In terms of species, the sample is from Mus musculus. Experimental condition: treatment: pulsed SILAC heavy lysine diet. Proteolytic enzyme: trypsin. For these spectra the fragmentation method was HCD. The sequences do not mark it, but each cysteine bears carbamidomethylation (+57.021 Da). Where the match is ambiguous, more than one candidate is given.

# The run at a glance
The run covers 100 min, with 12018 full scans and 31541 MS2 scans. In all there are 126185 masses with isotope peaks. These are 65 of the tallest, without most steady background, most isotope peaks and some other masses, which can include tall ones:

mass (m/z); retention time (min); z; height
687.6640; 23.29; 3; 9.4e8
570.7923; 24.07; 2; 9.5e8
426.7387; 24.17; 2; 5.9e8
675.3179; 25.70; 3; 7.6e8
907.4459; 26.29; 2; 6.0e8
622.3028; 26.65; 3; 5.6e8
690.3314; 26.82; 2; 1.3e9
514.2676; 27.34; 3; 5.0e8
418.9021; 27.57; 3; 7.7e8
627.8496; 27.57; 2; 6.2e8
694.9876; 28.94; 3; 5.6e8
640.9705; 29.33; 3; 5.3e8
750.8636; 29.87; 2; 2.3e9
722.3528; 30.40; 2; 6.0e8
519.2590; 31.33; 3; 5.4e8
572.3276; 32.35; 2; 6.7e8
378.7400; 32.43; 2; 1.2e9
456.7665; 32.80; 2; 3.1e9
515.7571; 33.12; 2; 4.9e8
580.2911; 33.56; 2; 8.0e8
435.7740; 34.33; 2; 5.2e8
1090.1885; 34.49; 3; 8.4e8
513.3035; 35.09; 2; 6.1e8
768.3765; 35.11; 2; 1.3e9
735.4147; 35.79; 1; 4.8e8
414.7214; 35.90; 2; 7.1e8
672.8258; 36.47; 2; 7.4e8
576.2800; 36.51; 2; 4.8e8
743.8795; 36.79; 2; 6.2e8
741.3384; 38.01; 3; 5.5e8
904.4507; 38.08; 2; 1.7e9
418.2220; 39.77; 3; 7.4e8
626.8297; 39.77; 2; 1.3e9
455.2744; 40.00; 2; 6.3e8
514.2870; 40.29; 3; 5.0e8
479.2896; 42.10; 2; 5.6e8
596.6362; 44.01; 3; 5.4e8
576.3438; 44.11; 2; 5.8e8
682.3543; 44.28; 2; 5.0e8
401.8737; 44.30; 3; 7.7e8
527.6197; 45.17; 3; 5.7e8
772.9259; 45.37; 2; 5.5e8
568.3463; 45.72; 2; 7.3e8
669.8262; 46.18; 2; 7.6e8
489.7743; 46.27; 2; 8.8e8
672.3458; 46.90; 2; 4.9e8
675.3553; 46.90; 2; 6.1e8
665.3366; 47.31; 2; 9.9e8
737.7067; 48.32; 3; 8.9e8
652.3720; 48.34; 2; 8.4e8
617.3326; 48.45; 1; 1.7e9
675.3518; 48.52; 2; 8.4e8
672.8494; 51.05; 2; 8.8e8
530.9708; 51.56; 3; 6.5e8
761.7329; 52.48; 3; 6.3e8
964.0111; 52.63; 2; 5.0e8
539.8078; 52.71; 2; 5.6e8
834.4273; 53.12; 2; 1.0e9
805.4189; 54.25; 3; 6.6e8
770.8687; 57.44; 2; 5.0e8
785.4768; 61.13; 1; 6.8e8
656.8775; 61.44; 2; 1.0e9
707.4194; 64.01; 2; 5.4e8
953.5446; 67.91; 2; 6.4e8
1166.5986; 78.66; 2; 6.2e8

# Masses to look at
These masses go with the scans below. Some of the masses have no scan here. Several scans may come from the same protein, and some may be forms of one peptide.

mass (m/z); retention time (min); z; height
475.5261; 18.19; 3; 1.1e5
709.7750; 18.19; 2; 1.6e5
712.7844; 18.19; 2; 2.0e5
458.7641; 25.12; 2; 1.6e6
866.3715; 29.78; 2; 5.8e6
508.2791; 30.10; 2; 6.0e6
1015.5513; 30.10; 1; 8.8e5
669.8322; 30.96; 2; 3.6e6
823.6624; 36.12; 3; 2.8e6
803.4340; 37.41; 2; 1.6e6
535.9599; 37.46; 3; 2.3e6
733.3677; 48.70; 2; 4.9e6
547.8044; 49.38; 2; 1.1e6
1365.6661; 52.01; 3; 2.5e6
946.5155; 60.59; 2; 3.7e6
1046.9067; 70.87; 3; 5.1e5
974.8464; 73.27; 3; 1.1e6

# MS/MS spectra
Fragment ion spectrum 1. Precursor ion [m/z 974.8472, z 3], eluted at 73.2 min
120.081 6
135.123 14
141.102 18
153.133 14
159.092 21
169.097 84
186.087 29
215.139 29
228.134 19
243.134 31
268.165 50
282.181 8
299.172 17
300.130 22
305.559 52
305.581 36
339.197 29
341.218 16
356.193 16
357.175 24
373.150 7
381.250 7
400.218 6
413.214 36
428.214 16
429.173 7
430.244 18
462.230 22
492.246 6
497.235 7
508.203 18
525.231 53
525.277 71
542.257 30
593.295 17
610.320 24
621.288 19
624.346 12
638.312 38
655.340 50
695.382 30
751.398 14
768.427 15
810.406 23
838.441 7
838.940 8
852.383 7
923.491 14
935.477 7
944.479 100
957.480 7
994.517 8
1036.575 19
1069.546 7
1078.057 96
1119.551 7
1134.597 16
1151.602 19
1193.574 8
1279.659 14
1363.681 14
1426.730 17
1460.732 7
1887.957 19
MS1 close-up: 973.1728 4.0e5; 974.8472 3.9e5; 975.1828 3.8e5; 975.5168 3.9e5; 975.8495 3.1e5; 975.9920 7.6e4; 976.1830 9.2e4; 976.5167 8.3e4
Shortlist:
- IENANLIPAVPDDK[+6.0201]FQDLLDAVWADK[+6.0201] - 99%
Source protein: Thrombospondin-1 (Thbs1, P35441)
Fragment matches:
120.081  imm(F)
135.123  y1-H2O+
141.102  int(PA-CO)
153.133  y1+
159.092  imm(W)
169.097  int(PA)
186.087  int(NA)
215.139  a2+
228.134  int(NL)
243.134  b2+
268.165  int(PAV)
282.181  int(IPA)
299.172  int(ANL)
300.130  int(NAN)
339.197  y3+
341.218  int(NLI)
357.175  b3+
373.150  int(WAD)
381.250  int(IPAV)
400.218  a4+
413.214  int(NANL)
428.214  b4+
429.173  int(ENAN)
462.230  int(PDDK[+6.0201])
525.231  b5-NH3+
525.277  y4+
542.257  b5+
624.346  y5+
638.312  b6-NH3+
655.340  b6+
695.382  y6+
751.398  b7-NH3+
768.427  b7+
810.406  y7+
838.441  y14++
838.940  y14++ M+1
923.491  y8+
935.477  b17-NH3++
944.479  y16++
1036.575  y9+
1069.546  y19-NH3++
1078.057  y19++
1134.597  y20++
1151.602  y10+
1279.659  y11+
1426.730  y12+
1887.957  y16+

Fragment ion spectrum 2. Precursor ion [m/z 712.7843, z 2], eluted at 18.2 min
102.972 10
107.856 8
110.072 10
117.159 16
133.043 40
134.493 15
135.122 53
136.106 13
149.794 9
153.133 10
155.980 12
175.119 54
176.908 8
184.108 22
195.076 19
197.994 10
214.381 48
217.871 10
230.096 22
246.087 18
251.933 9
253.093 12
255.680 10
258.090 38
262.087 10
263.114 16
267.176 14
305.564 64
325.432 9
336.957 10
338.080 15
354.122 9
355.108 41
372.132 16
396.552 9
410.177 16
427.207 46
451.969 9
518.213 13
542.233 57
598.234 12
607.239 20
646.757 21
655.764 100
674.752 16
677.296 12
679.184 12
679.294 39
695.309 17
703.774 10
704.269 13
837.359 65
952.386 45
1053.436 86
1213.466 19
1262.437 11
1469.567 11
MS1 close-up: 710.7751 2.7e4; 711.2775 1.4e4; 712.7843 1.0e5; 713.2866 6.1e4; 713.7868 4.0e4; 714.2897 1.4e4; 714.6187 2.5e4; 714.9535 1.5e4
Shortlist:
- NPCTDGTHDCNK[+6.0201] - 99%
Source protein: Thrombospondin-1 (Thbs1, P35441)
Fragment matches:
110.072  imm(H)
133.043  imm(C(cam))
135.122  y1-H2O+
136.106  y1-NH3+
153.133  y1+
184.108  a2+
195.076  b2-NH3+
230.096  int(PC-CO)
253.093  int(HD)
258.090  int(PC)
262.087  int(CT)
267.176  y2+
354.122  b3-H2O+
355.108  b3-NH3+
372.132  b3+
410.177  y3-NH3+
427.207  y3+
518.213  y9-H2O++
542.233  y4+
598.234  y10-H2O++
607.239  y10++
646.757  y11-H2O++
655.764  y11++
679.294  y5+
703.774  precursor-H2O++
704.269  precursor-NH3++
837.359  y7+
952.386  y8+
1053.436  y9+
1213.466  y10+

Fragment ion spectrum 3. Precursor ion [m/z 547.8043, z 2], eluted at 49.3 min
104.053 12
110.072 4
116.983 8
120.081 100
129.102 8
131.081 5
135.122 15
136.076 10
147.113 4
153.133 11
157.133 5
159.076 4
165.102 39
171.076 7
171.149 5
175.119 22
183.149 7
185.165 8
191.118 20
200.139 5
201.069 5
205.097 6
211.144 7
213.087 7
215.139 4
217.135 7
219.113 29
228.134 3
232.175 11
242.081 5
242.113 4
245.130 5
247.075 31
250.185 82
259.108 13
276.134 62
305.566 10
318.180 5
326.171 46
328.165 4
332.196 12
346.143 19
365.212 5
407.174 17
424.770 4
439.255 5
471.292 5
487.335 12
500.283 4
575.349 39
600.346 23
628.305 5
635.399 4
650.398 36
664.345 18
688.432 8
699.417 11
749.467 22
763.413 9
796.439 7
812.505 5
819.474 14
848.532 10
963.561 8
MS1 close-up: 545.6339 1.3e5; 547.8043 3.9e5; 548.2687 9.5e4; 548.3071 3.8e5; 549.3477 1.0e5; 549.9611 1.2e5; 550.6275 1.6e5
Shortlist:
- FQMIPLDPK[+6.0201] - 99%
Source protein: Thrombospondin-1 (Thbs1, P35441)
Fragment matches:
104.053  imm(M)
120.081  imm(F)
135.122  y1-H2O+
153.133  y1+
232.175  y2-H2O+
250.185  y2+
259.108  b2-NH3+
276.134  b2+
326.171  int(PLD)
365.212  y3+
407.174  b3+
439.255  int(IPLD)
575.349  y5+
688.432  y6+
819.474  y7+

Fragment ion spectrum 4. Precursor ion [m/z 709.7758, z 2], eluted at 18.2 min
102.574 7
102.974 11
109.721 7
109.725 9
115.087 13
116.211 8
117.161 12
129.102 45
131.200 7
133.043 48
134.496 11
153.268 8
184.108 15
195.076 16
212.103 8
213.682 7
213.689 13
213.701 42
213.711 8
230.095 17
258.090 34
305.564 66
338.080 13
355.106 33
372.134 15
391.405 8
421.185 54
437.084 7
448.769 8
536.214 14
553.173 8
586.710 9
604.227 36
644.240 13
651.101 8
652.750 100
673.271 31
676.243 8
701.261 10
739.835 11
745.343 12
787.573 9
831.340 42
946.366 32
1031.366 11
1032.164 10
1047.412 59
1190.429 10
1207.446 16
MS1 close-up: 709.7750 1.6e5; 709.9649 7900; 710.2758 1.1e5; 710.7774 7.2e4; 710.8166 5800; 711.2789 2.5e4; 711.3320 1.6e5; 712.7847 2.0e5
Compared with scan 2, the neutral mass is about 6.02 Da lighter. The peaks in common include scan 2's b3+. Shifted by that mass: that scan's y3+ to 421.185, y4+ to 536.214, y5+ to 673.271, y7+ to 831.340, y8+ to 946.366.
Shortlist:
- NPCTDGTHDCNK - 99%
Source protein: Thrombospondin-1 (Thbs1, P35441)
Fragment matches:
129.102  y1-H2O+
133.043  imm(C(cam))
184.108  a2+
195.076  b2-NH3+
212.103  b2+
230.095  int(PC-CO)
258.090  int(PC)
355.106  b3-NH3+
372.134  b3+
421.185  y3+
536.214  y4+
604.227  y10++
644.240  y11-NH3++
652.750  y11++
673.271  y5+
701.261  precursor-NH3++
831.340  y7+
946.366  y8+
1047.412  y9+
1190.429  y10-NH3+
1207.446  y10+

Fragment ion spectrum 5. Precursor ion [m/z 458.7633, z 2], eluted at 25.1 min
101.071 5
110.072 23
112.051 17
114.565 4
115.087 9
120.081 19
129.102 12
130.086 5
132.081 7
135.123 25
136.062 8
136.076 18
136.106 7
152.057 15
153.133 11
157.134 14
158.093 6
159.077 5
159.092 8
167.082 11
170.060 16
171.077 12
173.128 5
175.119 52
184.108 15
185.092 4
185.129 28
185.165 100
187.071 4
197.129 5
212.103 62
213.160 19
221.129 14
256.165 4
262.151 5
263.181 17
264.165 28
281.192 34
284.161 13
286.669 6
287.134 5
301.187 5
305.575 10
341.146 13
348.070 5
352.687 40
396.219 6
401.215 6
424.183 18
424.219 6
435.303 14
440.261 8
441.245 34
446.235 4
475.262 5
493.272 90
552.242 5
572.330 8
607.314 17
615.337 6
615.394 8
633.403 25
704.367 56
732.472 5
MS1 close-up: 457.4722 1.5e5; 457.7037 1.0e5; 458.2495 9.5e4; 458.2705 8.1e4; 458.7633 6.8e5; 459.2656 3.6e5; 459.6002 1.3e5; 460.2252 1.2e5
Shortlist:
- LVPNPDQK[+6.0201] - 99%
Source protein: Thrombospondin-1 (Thbs1, P35441)
Fragment matches:
101.071  imm(Q)
135.123  y1-H2O+
136.106  y1-NH3+
153.133  y1+
185.165  a2+
213.160  b2+
263.181  y2-H2O+
264.165  y2-NH3+
281.192  y2+
341.146  int(PDQ)
352.687  y6++
396.219  y3+
424.183  int(PNPD)
475.262  y4-H2O+
493.272  y4+
552.242  int(PNPDQ)
607.314  y5+
704.367  y6+

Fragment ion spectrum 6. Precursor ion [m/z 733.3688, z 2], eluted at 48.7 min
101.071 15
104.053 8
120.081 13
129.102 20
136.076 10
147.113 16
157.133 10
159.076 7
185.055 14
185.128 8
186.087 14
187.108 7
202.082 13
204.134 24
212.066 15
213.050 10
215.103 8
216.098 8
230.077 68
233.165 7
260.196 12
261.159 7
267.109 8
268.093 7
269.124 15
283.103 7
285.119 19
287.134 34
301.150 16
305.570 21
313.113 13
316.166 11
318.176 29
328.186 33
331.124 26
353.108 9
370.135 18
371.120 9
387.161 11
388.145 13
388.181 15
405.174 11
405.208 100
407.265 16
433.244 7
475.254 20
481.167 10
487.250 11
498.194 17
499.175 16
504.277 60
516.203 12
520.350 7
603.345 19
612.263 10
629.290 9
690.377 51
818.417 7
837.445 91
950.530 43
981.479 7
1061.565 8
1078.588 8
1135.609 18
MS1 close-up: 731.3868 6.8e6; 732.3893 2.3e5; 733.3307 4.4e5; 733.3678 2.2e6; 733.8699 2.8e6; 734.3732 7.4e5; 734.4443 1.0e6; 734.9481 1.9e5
Shortlist:
- DNTGQIFSVVSNGK - 99%
Source protein: Thrombospondin-1 (Thbs1, P35441)
Fragment matches:
101.071  imm(Q)
120.081  imm(F)
129.102  y1-H2O+
147.113  y1+
159.076  int(TG)
186.087  int(GQ)
187.108  y2-NH3+
202.082  a2+
204.134  y2+
212.066  b2-H2O+
213.050  b2-NH3+
216.098  int(NT)
230.077  b2+
233.165  int(IF-CO)
261.159  int(IF)
269.124  int(TGQ-H2O)
287.134  int(TGQ)
301.150  y3-NH3+
313.113  b3-H2O+
318.176  y3+
331.124  b3+
370.135  b4-H2O+
371.120  b4-NH3+
388.145  b4+
388.181  y4-NH3+
405.208  y4+
433.244  int(FSVV)
487.250  y5-NH3+
498.194  b5-H2O+
499.175  b5-NH3+
504.277  y5+
516.203  b5+
603.345  y6+
612.263  b6-NH3+
629.290  b6+
690.377  y7+
837.445  y8+
950.530  y9+
1078.588  y10+
1135.609  y11+

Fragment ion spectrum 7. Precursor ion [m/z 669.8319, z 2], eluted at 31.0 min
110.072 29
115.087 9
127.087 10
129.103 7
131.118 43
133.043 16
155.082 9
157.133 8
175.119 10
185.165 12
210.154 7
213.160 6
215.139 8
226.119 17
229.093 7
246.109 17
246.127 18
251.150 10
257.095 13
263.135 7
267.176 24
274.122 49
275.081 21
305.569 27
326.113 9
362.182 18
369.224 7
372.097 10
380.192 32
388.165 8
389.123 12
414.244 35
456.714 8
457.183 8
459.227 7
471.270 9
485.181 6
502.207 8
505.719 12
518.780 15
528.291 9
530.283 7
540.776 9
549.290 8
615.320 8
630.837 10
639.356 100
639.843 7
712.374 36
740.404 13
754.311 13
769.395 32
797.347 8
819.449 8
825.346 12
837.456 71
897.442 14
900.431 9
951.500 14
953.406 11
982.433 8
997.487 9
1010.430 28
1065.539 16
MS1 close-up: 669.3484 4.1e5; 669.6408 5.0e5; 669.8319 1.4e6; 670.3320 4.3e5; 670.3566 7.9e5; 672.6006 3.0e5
Shortlist:
- LCNNPTPQFGGK[+6.0201] - 99%
Source protein: Thrombospondin-1 (Thbs1, P35441)
Fragment matches:
133.043  imm(C(cam))
210.154  y2+
246.127  a2+
267.176  y3+
274.122  b2+
388.165  b3+
389.123  int(CNN)
414.244  y4+
485.181  b4-NH3+
502.207  b4+
639.356  y6+
740.404  y7+
819.449  y8-H2O+
837.456  y8+
951.500  y9+
1065.539  y10+

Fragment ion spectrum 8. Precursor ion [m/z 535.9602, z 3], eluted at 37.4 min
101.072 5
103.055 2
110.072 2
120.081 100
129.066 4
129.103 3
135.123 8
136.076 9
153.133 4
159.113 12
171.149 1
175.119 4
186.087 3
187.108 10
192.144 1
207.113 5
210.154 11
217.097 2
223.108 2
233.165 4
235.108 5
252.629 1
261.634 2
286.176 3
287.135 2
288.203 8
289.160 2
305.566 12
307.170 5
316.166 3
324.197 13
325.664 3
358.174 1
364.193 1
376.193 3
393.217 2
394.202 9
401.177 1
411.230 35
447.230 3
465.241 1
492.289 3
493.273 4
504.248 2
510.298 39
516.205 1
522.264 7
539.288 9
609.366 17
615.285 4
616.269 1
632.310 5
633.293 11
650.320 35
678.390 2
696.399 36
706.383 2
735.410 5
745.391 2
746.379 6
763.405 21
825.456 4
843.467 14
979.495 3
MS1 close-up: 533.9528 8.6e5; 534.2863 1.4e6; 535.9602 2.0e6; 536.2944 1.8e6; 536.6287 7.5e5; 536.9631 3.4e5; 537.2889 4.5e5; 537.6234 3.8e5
Shortlist:
- K[+6.0201]DNTGQIFSVVSNGK[+6.0201] - 99%
Source protein: Thrombospondin-1 (Thbs1, P35441)
Fragment matches:
101.072  imm(Q)
120.081  imm(F)
135.123  y1-H2O+
153.133  y1+
159.113  int(SV-CO)
186.087  int(GQ)
187.108  int(SV)
192.144  y2-H2O+
207.113  int(FS-CO)
210.154  y2+
217.097  int(FS-H2O)
235.108  int(FS)
252.629  b5-H2O++
261.634  b5++
286.176  int(SVV)
287.135  int(TGQ)
307.170  y3-NH3+
324.197  y3+
325.664  b6++
358.174  int(VSNG)
364.193  b3+
393.217  y4-H2O+
394.202  y4-NH3+
401.177  int(NTGQ)
411.230  y4+
447.230  b4-H2O+
465.241  b4+
492.289  y5-H2O+
493.273  y5-NH3+
504.248  b5-H2O+
510.298  y5+
522.264  b5+
609.366  y6+
632.310  b6-H2O+
633.293  b6-NH3+
650.320  b6+
678.390  y7-H2O+
696.399  y7+
735.410  a7+
745.391  b7-H2O+
746.379  b7-NH3+
763.405  b7+
825.456  y8-H2O+
843.467  y8+
979.495  b9-H2O+

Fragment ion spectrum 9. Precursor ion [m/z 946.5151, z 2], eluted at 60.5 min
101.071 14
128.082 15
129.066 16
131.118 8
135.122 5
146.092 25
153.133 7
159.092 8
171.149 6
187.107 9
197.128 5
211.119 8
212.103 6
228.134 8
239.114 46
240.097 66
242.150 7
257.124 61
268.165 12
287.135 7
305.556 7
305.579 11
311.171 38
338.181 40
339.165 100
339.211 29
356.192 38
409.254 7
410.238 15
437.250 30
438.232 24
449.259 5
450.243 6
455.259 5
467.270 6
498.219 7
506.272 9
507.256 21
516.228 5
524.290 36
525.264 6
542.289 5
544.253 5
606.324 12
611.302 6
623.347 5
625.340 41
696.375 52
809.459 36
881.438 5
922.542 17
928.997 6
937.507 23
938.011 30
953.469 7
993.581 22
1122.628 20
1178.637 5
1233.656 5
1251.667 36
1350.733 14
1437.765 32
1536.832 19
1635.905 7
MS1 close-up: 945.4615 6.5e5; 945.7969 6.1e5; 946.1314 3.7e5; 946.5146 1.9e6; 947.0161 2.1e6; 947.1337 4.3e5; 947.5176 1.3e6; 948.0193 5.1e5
Shortlist:
- QQVVSVEEALLATGQWK[+6.0201] - 99%
Source protein: Thrombospondin-1 (Thbs1, P35441)
Fragment matches:
101.071  a1+
135.122  y1-H2O+
153.133  y1+
159.092  imm(W)
187.107  int(VS)
228.134  int(QV)
239.114  b2-H2O+
240.097  b2-NH3+
257.124  b2+
287.135  int(TGQ)
338.181  b3-H2O+
339.165  b3-NH3+
339.211  y2+
356.192  b3+
437.250  b4-H2O+
438.232  b4-NH3+
449.259  y3-H2O+
450.243  y3-NH3+
455.259  b4+
467.270  y3+
524.290  y4+
525.264  b5-NH3+
542.289  b5+
623.347  b6-H2O+
625.340  y5+
696.375  y6+
809.459  y7+
881.438  b8-H2O+
922.542  y8+
937.507  precursor-H2O++
938.011  precursor-H2O++ M+1
993.581  y9+
1122.628  y10+
1178.637  b11-H2O+
1233.656  y11-H2O+
1251.667  y11+
1350.733  y12+
1437.765  y13+
1536.832  y14+
1635.905  y15+

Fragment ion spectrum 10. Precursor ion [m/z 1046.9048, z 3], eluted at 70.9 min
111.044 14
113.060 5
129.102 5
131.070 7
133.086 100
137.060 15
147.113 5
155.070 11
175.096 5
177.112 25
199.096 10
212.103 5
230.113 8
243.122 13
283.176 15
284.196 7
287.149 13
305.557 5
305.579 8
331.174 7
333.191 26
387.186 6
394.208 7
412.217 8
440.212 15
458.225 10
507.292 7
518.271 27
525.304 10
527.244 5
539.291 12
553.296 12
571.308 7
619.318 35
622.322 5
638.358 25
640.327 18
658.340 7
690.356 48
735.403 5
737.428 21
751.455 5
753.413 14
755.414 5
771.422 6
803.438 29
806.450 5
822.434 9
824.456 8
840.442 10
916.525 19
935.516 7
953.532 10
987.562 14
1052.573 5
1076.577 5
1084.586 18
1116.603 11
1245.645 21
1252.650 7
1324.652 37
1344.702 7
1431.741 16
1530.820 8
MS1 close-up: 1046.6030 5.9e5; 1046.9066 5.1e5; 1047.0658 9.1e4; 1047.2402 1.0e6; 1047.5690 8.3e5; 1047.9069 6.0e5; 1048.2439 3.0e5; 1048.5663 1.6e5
Shortlist:
- AGTLDLSLSLPGKQQVVSVEEALLATGQWK - 99%
Source protein: Thrombospondin-1 (Thbs1, P35441)
Fragment matches:
129.102  y1-H2O+
147.113  y1+
212.103  b3-H2O+
230.113  b3+
283.176  int(PGK)
333.191  y2+
387.186  int(GTLD)
440.212  b5-H2O+
458.225  b5+
518.271  y4+
539.291  int(PGKQQ)
553.296  b6-H2O+
571.308  b6+
619.318  y5+
638.358  int(PGKQQV)
640.327  b7-H2O+
658.340  b7+
690.356  y6+
753.413  b8-H2O+
755.414  b15++
771.422  b8+
803.438  y7+
840.442  b9-H2O+
916.525  y8+
953.532  b10-H2O+
987.562  y9+
1076.577  b21++
1084.586  y20++
1116.603  y10+
1245.645  y11+
1344.702  y12+
1431.741  y13+
1530.820  y14+

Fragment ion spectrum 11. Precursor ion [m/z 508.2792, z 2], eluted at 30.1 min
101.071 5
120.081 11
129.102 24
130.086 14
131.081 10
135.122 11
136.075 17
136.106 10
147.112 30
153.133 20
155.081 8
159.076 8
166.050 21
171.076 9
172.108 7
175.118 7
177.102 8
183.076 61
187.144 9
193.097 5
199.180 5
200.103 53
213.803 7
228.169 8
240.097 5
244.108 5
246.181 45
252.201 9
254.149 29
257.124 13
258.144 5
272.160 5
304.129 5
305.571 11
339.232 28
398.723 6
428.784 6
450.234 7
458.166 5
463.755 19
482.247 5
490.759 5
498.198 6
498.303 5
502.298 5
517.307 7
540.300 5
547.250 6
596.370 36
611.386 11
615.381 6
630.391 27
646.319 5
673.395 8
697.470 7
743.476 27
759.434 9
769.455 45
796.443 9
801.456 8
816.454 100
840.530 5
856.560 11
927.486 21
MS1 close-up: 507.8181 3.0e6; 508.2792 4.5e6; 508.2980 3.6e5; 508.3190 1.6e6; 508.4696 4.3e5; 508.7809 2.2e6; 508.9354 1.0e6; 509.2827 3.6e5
Shortlist:
- AQGYSGLSVK[+6.0201] - 99%
Source protein: Thrombospondin-1 (Thbs1, P35441)
Fragment matches:
101.071  imm(Q)
135.122  y1-H2O+
136.075  imm(Y)
136.106  y1-NH3+
153.133  y1+
172.108  a2+
183.076  b2-NH3+
200.103  b2+
240.097  b3-NH3+
252.201  y2+
257.124  b3+
258.144  int(SGL)
339.232  y3+
463.755  y9-H2O++
596.370  y6+
759.434  y7+
816.454  y8+
927.486  y9-NH3+

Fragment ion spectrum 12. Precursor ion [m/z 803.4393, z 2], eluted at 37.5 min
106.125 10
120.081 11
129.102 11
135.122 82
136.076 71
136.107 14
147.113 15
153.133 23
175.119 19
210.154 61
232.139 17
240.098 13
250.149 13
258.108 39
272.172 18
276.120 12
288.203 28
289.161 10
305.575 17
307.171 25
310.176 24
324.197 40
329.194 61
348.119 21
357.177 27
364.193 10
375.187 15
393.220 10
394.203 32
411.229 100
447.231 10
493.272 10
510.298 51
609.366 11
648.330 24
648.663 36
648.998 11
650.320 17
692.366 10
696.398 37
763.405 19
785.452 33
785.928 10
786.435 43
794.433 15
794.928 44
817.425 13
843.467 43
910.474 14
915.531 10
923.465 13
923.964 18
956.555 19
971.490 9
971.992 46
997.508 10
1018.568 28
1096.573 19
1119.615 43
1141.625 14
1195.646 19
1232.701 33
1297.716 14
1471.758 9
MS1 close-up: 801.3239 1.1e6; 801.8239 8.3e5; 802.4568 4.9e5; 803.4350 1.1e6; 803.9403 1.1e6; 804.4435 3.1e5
The same neutral mass as scan 8, at another charge and at about the same time. The peaks in common include that scan's y1+, y2+, y3+, y4+, y5+, y6+, y7+ and y8+.
Shortlist:
- K[+6.0201]DNTGQIFSVVSNGK[+6.0201] - 99%
Source protein: Thrombospondin-1 (Thbs1, P35441)
Fragment matches:
120.081  imm(F)
135.122  y1-H2O+
136.107  y1-NH3+
153.133  y1+
210.154  y2+
232.139  b2-H2O+
250.149  b2+
307.171  y3-NH3+
324.197  y3+
364.193  b3+
393.220  y4-H2O+
394.203  y4-NH3+
411.229  y4+
447.231  b4-H2O+
493.272  y5-NH3+
510.298  y5+
609.366  y6+
650.320  b6+
696.398  y7+
763.405  b7+
794.433  precursor-H2O++
794.928  precursor-NH3++
843.467  y8+
910.474  b8+
956.555  y9+
997.508  b9+
1096.573  b10+
1141.625  y11+
1195.646  b11+
1471.758  y14+

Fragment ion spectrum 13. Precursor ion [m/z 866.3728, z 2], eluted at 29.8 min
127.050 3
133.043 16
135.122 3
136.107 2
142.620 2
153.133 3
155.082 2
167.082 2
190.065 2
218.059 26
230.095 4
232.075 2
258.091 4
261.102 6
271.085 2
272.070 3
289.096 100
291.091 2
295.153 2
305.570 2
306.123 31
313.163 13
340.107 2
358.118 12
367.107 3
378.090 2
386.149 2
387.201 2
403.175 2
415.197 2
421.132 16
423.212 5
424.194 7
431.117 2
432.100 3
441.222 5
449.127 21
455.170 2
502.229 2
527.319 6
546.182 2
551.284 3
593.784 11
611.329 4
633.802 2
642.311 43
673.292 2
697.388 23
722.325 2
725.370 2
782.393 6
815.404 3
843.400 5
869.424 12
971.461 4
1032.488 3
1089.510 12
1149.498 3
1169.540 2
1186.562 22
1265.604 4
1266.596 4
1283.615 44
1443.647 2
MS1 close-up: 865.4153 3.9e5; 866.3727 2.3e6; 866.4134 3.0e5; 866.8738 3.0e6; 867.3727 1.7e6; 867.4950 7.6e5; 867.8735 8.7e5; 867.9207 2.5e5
Shortlist:
- CGACPPGYSGNGIQCK[+6.0201] - 99%
Source protein: Thrombospondin-1 (Thbs1, P35441)
Fragment matches:
133.043  a1+
135.122  y1-H2O+
136.107  y1-NH3+
153.133  y1+
155.082  int(PG)
190.065  a2+
218.059  b2+
230.095  int(CP-CO)
232.075  int(AC)
258.091  int(CP)
261.102  a3+
271.085  b3-H2O+
289.096  b3+
295.153  y2-H2O+
313.163  y2+
386.149  int(GACP)
415.197  int(PPGY)
421.132  a4+
423.212  y3-H2O+
424.194  y3-NH3+
431.117  b4-H2O+
441.222  y3+
449.127  b4+
502.229  int(PPGYS)
546.182  b5+
593.784  y11++
611.329  y5+
633.802  y12-NH3++
642.311  y12++
722.325  y13++
725.370  y6+
782.393  y7+
869.424  y8+
1032.488  y9+
1089.510  y10+
1169.540  y11-NH3+
1186.562  y11+
1265.604  y12-H2O+
1266.596  y12-NH3+
1283.615  y12+
1443.647  y13+

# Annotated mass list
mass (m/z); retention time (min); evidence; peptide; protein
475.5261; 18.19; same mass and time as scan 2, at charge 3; NPCTDGTHDCNK[+6.0201]; Thbs1
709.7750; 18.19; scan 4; NPCTDGTHDCNK; Thbs1
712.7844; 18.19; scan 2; NPCTDGTHDCNK[+6.0201]; Thbs1
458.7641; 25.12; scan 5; LVPNPDQK[+6.0201]; Thbs1
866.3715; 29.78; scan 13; CGACPPGYSGNGIQCK[+6.0201]; Thbs1
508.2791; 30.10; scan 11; AQGYSGLSVK[+6.0201]; Thbs1
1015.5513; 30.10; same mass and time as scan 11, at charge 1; AQGYSGLSVK[+6.0201]; Thbs1
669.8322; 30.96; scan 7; LCNNPTPQFGGK[+6.0201]; Thbs1
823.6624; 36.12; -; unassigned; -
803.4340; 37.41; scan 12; K[+6.0201]DNTGQIFSVVSNGK[+6.0201]; Thbs1
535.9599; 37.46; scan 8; K[+6.0201]DNTGQIFSVVSNGK[+6.0201]; Thbs1
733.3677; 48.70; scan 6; DNTGQIFSVVSNGK; Thbs1
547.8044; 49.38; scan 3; FQMIPLDPK[+6.0201]; Thbs1
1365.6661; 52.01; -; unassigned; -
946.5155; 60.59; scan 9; QQVVSVEEALLATGQWK[+6.0201]; Thbs1
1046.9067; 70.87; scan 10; AGTLDLSLSLPGKQQVVSVEEALLATGQWK; Thbs1
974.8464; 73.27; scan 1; IENANLIPAVPDDK[+6.0201]FQDLLDAVWADK[+6.0201]; Thbs1

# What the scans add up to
- Scans 1, 2, 3, 4, 5, 6, 7, 8, 9, 10, 11, 12 and 13: 11 peptides of Thrombospondin-1 (Thbs1, P35441). These scans cover residues 61-86, 110-154, 518-529, 572-587, 648-659, 912-919, 960-968 and 1055-1064 of its 1170 residues.